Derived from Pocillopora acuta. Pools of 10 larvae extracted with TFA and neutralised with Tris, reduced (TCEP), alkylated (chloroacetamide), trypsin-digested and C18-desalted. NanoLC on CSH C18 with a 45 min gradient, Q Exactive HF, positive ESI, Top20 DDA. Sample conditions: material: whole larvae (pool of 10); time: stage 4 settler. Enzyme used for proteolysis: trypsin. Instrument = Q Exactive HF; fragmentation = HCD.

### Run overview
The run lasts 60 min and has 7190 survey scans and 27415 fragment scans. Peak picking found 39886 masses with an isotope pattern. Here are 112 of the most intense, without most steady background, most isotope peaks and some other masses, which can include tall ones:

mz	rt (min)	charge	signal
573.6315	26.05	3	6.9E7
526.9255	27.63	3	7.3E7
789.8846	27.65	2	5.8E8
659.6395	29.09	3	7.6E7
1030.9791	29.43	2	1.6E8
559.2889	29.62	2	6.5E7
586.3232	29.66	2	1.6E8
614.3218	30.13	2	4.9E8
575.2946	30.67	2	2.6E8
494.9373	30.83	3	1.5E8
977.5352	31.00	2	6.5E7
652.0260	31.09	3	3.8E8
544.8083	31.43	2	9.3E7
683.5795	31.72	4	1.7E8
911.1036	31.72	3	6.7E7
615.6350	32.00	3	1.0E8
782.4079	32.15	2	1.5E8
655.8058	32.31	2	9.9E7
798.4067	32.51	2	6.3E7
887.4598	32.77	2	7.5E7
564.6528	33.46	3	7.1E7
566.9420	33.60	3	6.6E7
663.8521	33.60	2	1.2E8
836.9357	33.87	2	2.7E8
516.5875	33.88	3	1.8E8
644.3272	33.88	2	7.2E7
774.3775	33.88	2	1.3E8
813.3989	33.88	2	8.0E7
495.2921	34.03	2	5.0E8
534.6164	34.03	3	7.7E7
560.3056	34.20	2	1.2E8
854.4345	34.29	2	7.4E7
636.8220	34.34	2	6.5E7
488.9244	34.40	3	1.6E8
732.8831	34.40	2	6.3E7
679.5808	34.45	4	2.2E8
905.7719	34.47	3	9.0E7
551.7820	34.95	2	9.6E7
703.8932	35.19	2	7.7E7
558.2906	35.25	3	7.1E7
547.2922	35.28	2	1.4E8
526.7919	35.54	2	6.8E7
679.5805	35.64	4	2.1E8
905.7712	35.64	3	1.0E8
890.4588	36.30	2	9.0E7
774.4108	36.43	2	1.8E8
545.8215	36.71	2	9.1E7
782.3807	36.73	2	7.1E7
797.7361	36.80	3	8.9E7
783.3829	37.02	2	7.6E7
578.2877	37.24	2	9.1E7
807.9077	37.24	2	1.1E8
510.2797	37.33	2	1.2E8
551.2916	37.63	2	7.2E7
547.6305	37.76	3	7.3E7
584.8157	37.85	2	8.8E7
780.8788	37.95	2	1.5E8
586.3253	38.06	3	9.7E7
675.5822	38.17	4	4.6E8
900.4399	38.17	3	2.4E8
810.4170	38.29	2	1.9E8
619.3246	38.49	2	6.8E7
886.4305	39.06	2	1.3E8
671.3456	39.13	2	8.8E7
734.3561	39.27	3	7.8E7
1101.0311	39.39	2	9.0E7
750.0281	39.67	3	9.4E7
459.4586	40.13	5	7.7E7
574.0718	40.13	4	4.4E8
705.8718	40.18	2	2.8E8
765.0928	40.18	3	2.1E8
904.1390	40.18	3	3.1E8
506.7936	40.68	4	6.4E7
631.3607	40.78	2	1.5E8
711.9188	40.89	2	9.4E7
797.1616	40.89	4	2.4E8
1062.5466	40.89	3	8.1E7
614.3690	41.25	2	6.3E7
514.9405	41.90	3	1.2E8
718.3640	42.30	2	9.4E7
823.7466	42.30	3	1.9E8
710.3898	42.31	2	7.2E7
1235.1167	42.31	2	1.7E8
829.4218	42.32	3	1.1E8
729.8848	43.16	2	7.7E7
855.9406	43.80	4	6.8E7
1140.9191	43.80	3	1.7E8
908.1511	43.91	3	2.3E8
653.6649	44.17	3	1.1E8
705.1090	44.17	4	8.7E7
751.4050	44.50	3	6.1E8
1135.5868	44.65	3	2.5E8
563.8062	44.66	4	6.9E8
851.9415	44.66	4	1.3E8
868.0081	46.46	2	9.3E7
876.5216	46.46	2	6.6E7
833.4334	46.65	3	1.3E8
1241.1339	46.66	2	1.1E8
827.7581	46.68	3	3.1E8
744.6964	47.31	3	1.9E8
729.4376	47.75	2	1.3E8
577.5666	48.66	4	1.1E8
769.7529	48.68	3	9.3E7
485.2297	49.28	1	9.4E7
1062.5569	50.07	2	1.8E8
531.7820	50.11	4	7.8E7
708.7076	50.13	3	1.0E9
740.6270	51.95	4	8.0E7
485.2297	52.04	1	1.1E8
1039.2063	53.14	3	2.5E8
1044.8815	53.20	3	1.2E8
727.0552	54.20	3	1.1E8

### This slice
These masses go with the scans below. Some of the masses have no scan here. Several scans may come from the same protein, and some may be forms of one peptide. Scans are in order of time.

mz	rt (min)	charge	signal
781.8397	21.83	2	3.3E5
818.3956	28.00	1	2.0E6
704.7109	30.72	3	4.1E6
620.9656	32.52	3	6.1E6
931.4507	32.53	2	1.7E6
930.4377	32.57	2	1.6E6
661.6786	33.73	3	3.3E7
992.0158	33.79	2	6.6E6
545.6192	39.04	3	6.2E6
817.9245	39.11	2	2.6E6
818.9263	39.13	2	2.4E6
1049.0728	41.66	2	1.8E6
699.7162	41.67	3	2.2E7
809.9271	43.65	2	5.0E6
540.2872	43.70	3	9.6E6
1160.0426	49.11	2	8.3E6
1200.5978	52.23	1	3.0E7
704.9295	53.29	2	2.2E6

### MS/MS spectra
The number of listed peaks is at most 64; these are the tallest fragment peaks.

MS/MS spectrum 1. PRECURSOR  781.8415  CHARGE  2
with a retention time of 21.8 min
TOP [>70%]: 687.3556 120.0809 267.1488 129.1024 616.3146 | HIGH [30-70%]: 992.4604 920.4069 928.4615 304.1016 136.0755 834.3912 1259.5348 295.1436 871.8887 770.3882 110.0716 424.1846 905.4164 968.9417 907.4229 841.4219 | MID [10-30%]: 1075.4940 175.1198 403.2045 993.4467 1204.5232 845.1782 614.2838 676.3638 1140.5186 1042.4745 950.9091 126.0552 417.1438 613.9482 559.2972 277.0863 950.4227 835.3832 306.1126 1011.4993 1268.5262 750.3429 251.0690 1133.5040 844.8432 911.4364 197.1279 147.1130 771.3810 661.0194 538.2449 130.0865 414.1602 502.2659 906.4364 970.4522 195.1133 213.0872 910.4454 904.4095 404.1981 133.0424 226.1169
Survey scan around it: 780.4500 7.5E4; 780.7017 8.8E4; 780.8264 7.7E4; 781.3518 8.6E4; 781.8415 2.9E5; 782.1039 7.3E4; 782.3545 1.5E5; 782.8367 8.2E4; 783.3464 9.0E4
Marked peaks: Imm-F 120.08, y1 175.12, a2 267.15, b2 295.14, M[Oxidation]SA internal 306.11, y3 403.20, b3 424.18, y4 502.27, y5 559.30, y6 616.31, y7 687.36, y8-CH4SO 770.39, y8 834.39, y9-CH4SO 841.42, y9 905.42, y10-CH4SO 928.46, y10 992.46, y11-CH4SO 1075.49, y12 1268.53
Proposed sequence: FFEM[Oxidation]SAM[Oxidation]AGGVNNR, 0.99
Source protein: Lipoxygenase domain-containing protein (PMEA_00015756, A0AAU9X1T8, Pocillopora meandrina)

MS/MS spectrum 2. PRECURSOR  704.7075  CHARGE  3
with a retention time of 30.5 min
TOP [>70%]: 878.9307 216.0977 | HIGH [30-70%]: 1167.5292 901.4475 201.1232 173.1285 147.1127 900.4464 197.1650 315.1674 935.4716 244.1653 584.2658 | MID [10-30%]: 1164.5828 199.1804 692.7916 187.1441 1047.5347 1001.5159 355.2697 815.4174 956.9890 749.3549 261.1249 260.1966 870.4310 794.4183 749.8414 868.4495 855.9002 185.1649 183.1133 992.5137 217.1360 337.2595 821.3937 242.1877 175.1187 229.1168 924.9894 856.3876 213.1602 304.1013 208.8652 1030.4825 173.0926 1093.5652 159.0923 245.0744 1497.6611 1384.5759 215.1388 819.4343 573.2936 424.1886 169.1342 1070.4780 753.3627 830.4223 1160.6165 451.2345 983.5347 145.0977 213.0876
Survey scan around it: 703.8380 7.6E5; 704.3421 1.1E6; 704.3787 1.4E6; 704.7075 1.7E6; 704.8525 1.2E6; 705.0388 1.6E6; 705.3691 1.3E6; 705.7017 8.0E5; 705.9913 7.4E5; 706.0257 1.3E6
Marked peaks: y1 147.11, b3-H2O++ 169.13, y3++ 187.14, b2 242.19, y2 260.20, b3-H2O 337.26, b3 355.27, PYY internal 424.19, y13-H2O++ 821.39, y14++ 878.93, y15++ 935.47
Proposed sequence: KLLPYYPYRDDGEQILK as its M+1 isotope, 0.40
Source protein: a variant or close relative of Lipoxygenase domain-containing protein (PMEA_00015756, A0AAU9X1T8, Pocillopora meandrina), if the peptide is right

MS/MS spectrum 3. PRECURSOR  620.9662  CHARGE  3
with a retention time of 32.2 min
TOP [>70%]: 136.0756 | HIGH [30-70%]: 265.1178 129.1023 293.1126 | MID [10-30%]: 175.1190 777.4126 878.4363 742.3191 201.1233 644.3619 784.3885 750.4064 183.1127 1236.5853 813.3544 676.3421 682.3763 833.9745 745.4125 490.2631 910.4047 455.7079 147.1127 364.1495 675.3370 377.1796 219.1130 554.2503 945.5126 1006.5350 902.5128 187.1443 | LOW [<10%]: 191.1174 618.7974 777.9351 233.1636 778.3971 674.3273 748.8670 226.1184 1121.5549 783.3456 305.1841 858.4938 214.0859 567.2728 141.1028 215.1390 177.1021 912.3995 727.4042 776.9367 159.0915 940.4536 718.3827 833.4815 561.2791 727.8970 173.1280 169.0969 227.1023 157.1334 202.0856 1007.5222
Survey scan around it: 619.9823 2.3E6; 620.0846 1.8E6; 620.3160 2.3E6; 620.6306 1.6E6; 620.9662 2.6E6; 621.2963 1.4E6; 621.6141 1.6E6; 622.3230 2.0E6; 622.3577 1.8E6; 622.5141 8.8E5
Marked peaks: Imm-Y 136.08, Imm-W 159.09, IS-CO internal 173.13, y1 175.12, IS-H2O internal 183.11, AF-CO internal 191.12, IS internal 201.12, AF internal 219.11, a2 265.12, b2 293.11, b3 364.15, y3 377.18, y4 490.26, y9++ 561.28, y10++ 618.80, y11++ 675.34, y5 676.34, y12++ 748.87, y13++ 784.39, y7 878.44, y8 1006.54, y9 1121.55, y10 1236.59
Proposed sequence: YEAFIDDKTTWISDR as its M+1 isotope, 0.99
Source protein: Lipoxygenase domain-containing protein (PMEA_00015756, A0AAU9X1T8, Pocillopora meandrina)

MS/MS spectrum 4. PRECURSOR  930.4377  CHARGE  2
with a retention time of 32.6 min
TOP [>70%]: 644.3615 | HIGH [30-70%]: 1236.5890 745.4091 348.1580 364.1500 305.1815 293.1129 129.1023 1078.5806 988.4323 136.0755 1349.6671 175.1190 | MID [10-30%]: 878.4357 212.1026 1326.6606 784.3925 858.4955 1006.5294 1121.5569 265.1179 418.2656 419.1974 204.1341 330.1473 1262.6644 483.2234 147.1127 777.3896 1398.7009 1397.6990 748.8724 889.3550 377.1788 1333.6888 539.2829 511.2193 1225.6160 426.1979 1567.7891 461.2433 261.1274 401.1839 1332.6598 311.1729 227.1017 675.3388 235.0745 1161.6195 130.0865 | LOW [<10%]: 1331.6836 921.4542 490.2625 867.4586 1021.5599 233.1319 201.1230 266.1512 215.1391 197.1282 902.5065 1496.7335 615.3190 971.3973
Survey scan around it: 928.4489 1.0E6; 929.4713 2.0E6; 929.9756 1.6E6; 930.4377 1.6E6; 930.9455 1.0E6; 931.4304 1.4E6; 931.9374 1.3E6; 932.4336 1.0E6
Marked peaks: Imm-Y 136.08, y1 175.12, a2 265.12, b2 293.11, EAF-H2O internal 330.15, EAF internal 348.16, b3 364.15, y3 377.18, EAFI internal 461.24, a4 483.22, y4 490.26, b4 511.22, y11++ 675.34, y12++ 748.87, y6 777.39, y13++ 784.39, y7 878.44, y8 1006.53, y9 1121.56, y10 1236.59, y11 1349.67, y12 1496.73, y13 1567.79
Proposed sequence: YEAFIDDKTTWISDR, 0.90
Source protein: Lipoxygenase domain-containing protein (PMEA_00015756, A0AAU9X1T8, Pocillopora meandrina)

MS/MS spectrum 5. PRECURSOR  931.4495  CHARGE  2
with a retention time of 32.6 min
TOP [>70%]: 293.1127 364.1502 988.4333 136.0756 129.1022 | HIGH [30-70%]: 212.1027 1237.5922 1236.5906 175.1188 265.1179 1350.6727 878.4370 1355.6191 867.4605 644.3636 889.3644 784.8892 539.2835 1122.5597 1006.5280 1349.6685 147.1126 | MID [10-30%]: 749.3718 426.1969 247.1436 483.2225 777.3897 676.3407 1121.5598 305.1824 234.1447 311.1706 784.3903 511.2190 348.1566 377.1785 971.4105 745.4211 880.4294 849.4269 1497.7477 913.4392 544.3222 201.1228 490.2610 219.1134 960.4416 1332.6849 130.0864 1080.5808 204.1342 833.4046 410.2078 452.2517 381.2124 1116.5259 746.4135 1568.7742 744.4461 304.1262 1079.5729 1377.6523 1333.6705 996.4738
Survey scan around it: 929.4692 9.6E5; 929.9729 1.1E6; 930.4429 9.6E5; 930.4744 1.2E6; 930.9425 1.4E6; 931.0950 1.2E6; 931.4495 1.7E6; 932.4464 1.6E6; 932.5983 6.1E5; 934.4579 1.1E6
Marked peaks: Imm-Y 136.08, y1 175.12, a2 265.12, b2 293.11, EAF internal 348.16, b3 364.15, y3 377.18, a4 483.22, y4 490.26, b4 511.22, y5 676.34, y6 777.39, y13++ 784.39, y13++ iso1 784.89, y7 878.44, y8 1006.53, y9 1121.56, y9 iso1 1122.56, y10 1236.59, y10 iso1 1237.59, y11 1349.67, y11 iso1 1350.67
Proposed sequence: YEAFIDDKTTWISDR as its M+2 isotope, 0.99
Source protein: Lipoxygenase domain-containing protein (PMEA_00015756, A0AAU9X1T8, Pocillopora meandrina)

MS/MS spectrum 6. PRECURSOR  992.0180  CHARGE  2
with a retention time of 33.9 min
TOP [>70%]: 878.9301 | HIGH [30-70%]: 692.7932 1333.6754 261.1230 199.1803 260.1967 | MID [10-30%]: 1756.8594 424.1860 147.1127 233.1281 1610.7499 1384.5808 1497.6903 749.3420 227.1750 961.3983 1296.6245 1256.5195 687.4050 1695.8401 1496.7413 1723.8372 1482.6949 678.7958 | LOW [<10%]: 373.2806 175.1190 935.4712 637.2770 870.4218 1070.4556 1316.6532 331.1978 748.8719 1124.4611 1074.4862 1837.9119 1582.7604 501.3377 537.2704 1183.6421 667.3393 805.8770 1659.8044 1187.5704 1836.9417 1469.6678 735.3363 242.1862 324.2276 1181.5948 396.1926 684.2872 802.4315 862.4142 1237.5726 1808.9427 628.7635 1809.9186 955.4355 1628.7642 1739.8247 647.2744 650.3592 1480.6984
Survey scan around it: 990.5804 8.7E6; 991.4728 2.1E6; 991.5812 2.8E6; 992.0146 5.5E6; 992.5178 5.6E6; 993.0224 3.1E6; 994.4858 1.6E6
Marked peaks: y1 147.11, a2 199.18, b2 227.18, PY-CO internal 233.13, y2-H2O 242.19, y2 260.20, PY internal 261.12, b3 324.23, y3 373.28, PYY internal 424.19, y4 501.34, LPYY internal 537.27, PYRDD internal 647.27, b5 650.36, y11++ 667.34, y6 687.41, y12++ 748.87, y7 802.43, b13++ 805.88, b14++ 862.41, y14-NH3++ 870.42, y14++ 878.93, y15++ 935.47, b9 1181.59, b10 1296.62, y11-NH3 1316.65, y11 1333.68, b12 1482.69, y12 1496.74, a13 1582.76, b13 1610.75, y13 1659.80, a14 1695.84, b14 1723.84, y14-NH3 1739.82, y14 1756.86
Proposed sequence: LLPYYPYRDDGEQILK, 0.99
Source protein: a variant or close relative of Lipoxygenase domain-containing protein (PMEA_00015756, A0AAU9X1T8, Pocillopora meandrina)

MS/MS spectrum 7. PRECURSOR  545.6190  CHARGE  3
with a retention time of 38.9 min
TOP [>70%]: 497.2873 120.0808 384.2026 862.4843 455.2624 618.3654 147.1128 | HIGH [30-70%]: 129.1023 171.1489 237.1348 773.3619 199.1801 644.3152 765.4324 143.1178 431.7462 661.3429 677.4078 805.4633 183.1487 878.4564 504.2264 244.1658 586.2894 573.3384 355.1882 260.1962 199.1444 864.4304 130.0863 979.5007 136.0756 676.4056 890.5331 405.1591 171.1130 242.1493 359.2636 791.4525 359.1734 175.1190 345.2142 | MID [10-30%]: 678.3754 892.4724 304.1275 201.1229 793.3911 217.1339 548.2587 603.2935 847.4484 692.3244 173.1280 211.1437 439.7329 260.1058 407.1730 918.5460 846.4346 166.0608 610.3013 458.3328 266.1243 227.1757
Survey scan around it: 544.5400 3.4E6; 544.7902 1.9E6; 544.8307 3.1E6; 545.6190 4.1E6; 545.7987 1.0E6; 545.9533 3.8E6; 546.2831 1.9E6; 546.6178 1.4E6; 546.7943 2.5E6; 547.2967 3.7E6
Marked peaks: Imm-F 120.08, y1-H2O 129.10, y1-NH3 130.09, y1 147.11, b2 237.13, y2 260.20, C[Carbamidomethyl]VV internal 359.17, y3 359.26, b3 384.20, PFC[Carbamidomethyl] internal 405.16, FC[Carbamidomethyl]V internal 407.17, y7++ 431.75, y4 458.33, b4 497.29, PFC[Carbamidomethyl]V internal 504.23, PFC[Carbamidomethyl]VV internal 603.29, y5 618.37, b5 644.32, y6 765.43, b6 773.36, y7 862.48
Proposed sequence: VHFLM[Oxidation]EPFC[Carbamidomethyl]VVLK, 0.99
Source protein: Lipoxygenase domain-containing protein (PMEA_00015756, A0AAU9X1T8, Pocillopora meandrina)

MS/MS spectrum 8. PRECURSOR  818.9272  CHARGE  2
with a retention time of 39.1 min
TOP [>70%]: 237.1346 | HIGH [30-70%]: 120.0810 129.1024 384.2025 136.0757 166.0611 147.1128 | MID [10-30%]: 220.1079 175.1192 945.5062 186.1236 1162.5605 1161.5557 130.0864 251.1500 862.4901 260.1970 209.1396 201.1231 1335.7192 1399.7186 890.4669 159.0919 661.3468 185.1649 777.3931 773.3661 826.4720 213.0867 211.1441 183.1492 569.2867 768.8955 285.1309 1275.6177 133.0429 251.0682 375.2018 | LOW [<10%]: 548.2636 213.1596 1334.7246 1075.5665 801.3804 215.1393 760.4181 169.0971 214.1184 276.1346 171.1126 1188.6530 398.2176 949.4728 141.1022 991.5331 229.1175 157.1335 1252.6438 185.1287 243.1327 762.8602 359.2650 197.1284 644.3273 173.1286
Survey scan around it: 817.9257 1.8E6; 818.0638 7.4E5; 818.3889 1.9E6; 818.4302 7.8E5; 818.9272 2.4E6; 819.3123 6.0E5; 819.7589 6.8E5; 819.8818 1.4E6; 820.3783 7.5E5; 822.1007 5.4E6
Marked peaks: Imm-F 120.08, y1-H2O 129.10, y1-NH3 130.09, Imm-C(cam) 133.04, y1 147.11, a2 209.14, b2 237.13, y2 260.20, y3 359.27, b3 384.20, HFL internal 398.22, b5 644.33, b6 773.37, y7 862.49, y8 991.53, y11-CH4SO 1334.72, y11-CH4SO iso1 1335.72
Proposed sequence: VHFLM[Oxidation]EPFC[Carbamidomethyl]VVLK as its M+2 isotope, 0.99
Source protein: Lipoxygenase domain-containing protein (PMEA_00015756, A0AAU9X1T8, Pocillopora meandrina)

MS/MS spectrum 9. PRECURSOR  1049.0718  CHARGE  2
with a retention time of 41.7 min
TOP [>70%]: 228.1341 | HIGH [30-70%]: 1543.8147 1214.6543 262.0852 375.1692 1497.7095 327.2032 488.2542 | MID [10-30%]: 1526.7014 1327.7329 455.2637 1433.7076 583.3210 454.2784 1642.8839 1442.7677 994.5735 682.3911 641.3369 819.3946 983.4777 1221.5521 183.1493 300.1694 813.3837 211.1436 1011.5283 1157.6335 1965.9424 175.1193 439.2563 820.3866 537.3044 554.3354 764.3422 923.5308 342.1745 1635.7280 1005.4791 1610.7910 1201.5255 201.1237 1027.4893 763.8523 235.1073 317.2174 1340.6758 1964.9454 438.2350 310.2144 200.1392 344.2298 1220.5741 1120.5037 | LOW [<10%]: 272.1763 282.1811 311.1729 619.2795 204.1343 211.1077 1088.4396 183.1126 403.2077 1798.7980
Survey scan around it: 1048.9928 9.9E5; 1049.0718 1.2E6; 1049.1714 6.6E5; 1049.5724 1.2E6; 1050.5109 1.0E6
Marked peaks: VT-H2O internal 183.11, a2 200.14, VT internal 201.12, y2 204.13, b2-NH3 211.11, b2 228.13, YA internal 235.11, y3 317.22, b3 327.20, b4-NH3 438.24, y4 454.28, b4 455.26, b5-NH3 537.30, b5 554.34, y5 583.32, y6 682.39, y8 923.53, y9 994.57, y10 1157.63, y11 1214.65, y12 1327.73, y13 1442.77, y14 1543.81, y15 1642.88
Proposed sequence: LNVQVTDLGYAQIVEHLGK, 0.99
Source protein: Lipoxygenase domain-containing protein (PMEA_00015756, A0AAU9X1T8, Pocillopora meandrina)

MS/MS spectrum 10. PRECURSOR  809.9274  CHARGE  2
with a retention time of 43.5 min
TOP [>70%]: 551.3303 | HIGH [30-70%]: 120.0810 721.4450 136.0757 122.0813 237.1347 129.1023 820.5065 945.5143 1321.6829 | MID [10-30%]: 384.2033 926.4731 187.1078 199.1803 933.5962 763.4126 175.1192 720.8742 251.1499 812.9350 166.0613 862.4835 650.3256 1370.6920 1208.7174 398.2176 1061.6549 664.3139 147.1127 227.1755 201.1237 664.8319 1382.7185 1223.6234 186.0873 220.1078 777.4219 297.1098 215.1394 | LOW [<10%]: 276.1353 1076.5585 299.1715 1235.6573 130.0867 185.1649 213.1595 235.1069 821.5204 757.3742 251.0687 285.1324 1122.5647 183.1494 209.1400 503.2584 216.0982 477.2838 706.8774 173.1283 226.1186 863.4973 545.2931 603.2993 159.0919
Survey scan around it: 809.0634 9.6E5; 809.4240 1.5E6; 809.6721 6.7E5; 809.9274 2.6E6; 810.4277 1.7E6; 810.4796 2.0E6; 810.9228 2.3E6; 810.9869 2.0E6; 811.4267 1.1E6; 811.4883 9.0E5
Compared with scan 7, the neutral mass is about 15.99 Da lighter. Shared peaks include that scan's b2, b3, y1 and y7. Moved by the same mass: that scan's b6 to 757.37.
Marked peaks: Imm-F 120.08, y1-H2O 129.10, y1-NH3 130.09, y1 147.11, a2 209.14, b2 237.13, b3 384.20, b6 757.37, y7 862.48, y9 1122.56, y10 1235.66, y11 1382.72
Proposed sequence: VHFLMEPFC[Carbamidomethyl]VVLK, 0.90
Source protein: Lipoxygenase domain-containing protein (PMEA_00015756, A0AAU9X1T8, Pocillopora meandrina)

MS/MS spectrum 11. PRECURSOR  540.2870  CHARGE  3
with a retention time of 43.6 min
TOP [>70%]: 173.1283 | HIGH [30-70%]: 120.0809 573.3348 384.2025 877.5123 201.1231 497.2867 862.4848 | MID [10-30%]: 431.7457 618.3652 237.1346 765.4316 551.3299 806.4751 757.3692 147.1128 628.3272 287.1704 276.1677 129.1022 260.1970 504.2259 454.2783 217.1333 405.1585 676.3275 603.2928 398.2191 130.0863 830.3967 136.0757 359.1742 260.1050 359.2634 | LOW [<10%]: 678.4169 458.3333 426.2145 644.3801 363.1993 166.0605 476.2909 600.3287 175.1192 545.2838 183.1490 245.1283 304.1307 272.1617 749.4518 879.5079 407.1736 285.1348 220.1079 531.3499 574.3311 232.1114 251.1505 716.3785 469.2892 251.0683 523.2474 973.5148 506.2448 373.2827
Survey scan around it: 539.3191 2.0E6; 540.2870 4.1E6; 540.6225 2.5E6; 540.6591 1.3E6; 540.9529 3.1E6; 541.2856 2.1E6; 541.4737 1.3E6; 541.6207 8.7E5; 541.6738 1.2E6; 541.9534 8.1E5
Same neutral mass as scan 10, in a different charge state and at about the same time. Shared peaks include scan 10's b2, b3, b6, y1 and y7.
Marked peaks: Imm-F 120.08, y1-H2O 129.10, y1-NH3 130.09, y1 147.11, b2 237.13, y2 260.20, C[Carbamidomethyl]VV internal 359.17, y3 359.26, b3 384.20, HFL internal 398.22, PFC[Carbamidomethyl] internal 405.16, FC[Carbamidomethyl]V internal 407.17, y7++ 431.75, y4 458.33, a4 469.29, b4 497.29, PFC[Carbamidomethyl]V internal 504.23, FC[Carbamidomethyl]VV internal 506.24, a5 600.33, PFC[Carbamidomethyl]VV internal 603.29, y5 618.37, b5 628.33, PFC[Carbamidomethyl]VVL internal 716.38, b6 757.37, y6 765.43, y7 862.48, y8-H2O 973.51
Proposed sequence: VHFLMEPFC[Carbamidomethyl]VVLK, 0.99
Source protein: Lipoxygenase domain-containing protein (PMEA_00015756, A0AAU9X1T8, Pocillopora meandrina)

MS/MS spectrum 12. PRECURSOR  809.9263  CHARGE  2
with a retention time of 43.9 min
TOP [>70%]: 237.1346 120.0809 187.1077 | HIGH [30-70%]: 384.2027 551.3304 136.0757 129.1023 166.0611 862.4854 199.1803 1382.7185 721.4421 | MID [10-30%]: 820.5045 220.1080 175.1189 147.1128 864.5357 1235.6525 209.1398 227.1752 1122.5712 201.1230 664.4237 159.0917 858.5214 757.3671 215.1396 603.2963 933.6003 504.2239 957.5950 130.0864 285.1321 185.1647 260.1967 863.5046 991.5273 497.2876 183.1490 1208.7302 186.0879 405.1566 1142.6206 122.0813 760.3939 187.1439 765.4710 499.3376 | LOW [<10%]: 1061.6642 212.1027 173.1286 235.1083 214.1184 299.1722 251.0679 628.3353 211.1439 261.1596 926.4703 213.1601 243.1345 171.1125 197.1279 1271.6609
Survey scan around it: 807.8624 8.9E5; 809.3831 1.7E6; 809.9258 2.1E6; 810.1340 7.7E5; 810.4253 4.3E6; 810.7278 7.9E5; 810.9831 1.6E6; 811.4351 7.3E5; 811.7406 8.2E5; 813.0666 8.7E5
The same neutral mass as scan 11, at another charge and at about the same time. Shared peaks include scan 11's b2, b3, b4, b6, y1, y2 and y7.
Marked peaks: Imm-F 120.08, y1-H2O 129.10, y1-NH3 130.09, y1 147.11, a2 209.14, b2 237.13, y2 260.20, b3 384.20, PFC[Carbamidomethyl] internal 405.16, b4 497.29, PFC[Carbamidomethyl]V internal 504.22, PFC[Carbamidomethyl]VV internal 603.30, b6 757.37, y12++ 760.39, y7 862.49, y8 991.53, y9 1122.57, y10 1235.65, y11 1382.72
Proposed sequence: VHFLMEPFC[Carbamidomethyl]VVLK, 0.99
Source protein: Lipoxygenase domain-containing protein (PMEA_00015756, A0AAU9X1T8, Pocillopora meandrina)

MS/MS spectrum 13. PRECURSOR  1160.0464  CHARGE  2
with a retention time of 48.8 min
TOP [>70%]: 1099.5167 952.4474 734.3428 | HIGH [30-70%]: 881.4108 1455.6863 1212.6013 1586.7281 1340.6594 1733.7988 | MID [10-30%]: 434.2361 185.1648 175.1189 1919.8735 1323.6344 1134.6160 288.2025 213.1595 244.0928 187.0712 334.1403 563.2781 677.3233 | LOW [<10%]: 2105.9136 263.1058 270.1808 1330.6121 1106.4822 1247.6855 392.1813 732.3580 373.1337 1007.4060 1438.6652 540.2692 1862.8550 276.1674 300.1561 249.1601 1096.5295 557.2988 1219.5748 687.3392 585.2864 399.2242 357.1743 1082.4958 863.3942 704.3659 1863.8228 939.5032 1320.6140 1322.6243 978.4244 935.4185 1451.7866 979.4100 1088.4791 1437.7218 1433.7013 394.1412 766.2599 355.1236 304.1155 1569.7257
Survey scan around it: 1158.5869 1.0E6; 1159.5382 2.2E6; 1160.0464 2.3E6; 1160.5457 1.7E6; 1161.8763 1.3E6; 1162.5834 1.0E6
Marked peaks: y1 175.12, a2 185.16, GE internal 187.07, b2 213.16, DQ internal 244.09, b3 270.18, y2 276.17, GEF internal 334.14, DQL internal 357.17, GEGE internal 373.13, FMD internal 394.14, b4 399.22, y4 434.24, y5 563.28, b6 585.29, y6 677.32, a7 704.37, b7 732.36, y7 734.34, b8 863.39, y8 881.41, y9-NH3 935.42, y9 952.45, b9 978.42, y10-NH3 1082.50, b10-H2O 1088.48, y10 1099.52, b10 1106.48, y11 1212.60, b11 1219.57, y12-NH3 1323.63, y12 1340.66, y13-NH3 1438.67, y13 1455.69, y14 1586.73, y15 1733.80, y17 1919.87, y19 2105.91
Proposed sequence: LVGEGEFMDQLFAFGNEGTTR as its M+1 isotope, 0.90
Source protein: Lipoxygenase domain-containing protein (PMEA_00015756, A0AAU9X1T8, Pocillopora meandrina)

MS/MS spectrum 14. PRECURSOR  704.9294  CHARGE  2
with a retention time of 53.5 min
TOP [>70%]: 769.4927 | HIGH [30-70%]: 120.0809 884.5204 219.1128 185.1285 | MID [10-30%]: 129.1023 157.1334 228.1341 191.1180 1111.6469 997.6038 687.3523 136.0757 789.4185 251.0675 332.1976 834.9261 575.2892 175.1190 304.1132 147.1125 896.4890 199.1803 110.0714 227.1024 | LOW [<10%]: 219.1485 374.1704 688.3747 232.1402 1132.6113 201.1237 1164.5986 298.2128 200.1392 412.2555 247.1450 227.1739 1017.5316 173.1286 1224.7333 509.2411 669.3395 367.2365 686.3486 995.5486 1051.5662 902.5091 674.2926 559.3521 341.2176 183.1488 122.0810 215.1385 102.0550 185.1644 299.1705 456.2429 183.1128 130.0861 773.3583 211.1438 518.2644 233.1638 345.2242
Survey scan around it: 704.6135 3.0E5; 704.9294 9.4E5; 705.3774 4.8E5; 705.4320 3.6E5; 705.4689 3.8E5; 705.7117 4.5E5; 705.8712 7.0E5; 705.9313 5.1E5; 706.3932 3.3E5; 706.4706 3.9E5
Marked peaks: a2 157.13, y1 175.12, b2 185.13, y2 232.14, b3 298.21, LLN internal 341.22, y3 345.22, b4 412.26, LNLD internal 456.24, y5 559.35, y7 769.49, y8 884.52, y9 997.60, y10 1111.65, y11 1224.73
Proposed sequence: ALLNLDPLTLIGR, 0.99
Source protein: Lipoxygenase domain-containing protein (PMEA_00015756, A0AAU9X1T8, Pocillopora meandrina)

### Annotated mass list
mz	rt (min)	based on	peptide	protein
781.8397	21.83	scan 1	FFEM[Oxidation]SAM[Oxidation]AGGVNNR	Lipoxygenase domain-containing protein (A0AAU9X1T8)
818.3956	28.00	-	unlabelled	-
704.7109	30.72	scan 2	KLLPYYPYRDDGEQILK as its M+1 isotope (only a guess)	a variant or close relative of Lipoxygenase domain-containing protein (A0AAU9X1T8), if the peptide is right
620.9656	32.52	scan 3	YEAFIDDKTTWISDR as its M+1 isotope	Lipoxygenase domain-containing protein (A0AAU9X1T8)
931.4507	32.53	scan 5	YEAFIDDKTTWISDR as its M+2 isotope	Lipoxygenase domain-containing protein (A0AAU9X1T8)
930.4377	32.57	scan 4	YEAFIDDKTTWISDR	Lipoxygenase domain-containing protein (A0AAU9X1T8)
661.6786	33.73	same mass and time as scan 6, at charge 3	LLPYYPYRDDGEQILK	a variant or close relative of Lipoxygenase domain-containing protein (A0AAU9X1T8)
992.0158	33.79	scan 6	LLPYYPYRDDGEQILK	a variant or close relative of Lipoxygenase domain-containing protein (A0AAU9X1T8)
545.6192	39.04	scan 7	VHFLM[Oxidation]EPFC[Carbamidomethyl]VVLK	Lipoxygenase domain-containing protein (A0AAU9X1T8)
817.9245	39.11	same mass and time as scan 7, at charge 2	VHFLM[Oxidation]EPFC[Carbamidomethyl]VVLK	Lipoxygenase domain-containing protein (A0AAU9X1T8)
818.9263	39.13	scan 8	VHFLM[Oxidation]EPFC[Carbamidomethyl]VVLK as its M+2 isotope	Lipoxygenase domain-containing protein (A0AAU9X1T8)
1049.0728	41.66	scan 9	LNVQVTDLGYAQIVEHLGK	Lipoxygenase domain-containing protein (A0AAU9X1T8)
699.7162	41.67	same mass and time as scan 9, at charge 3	LNVQVTDLGYAQIVEHLGK	Lipoxygenase domain-containing protein (A0AAU9X1T8)
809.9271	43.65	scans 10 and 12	VHFLMEPFC[Carbamidomethyl]VVLK	Lipoxygenase domain-containing protein (A0AAU9X1T8)
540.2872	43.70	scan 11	VHFLMEPFC[Carbamidomethyl]VVLK	Lipoxygenase domain-containing protein (A0AAU9X1T8)
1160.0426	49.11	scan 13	LVGEGEFMDQLFAFGNEGTTR as its M+1 isotope	Lipoxygenase domain-containing protein (A0AAU9X1T8)
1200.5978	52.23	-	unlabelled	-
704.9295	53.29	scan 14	ALLNLDPLTLIGR	Lipoxygenase domain-containing protein (A0AAU9X1T8)

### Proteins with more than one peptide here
- Scans 1, 3, 4, 5, 6, 7, 8, 9, 10, 11, 12, 13 and 14: 7 peptides of Lipoxygenase domain-containing protein (PMEA_00015756, A0AAU9X1T8, Pocillopora meandrina) or of its close relatives. Scan 2 may belong here too.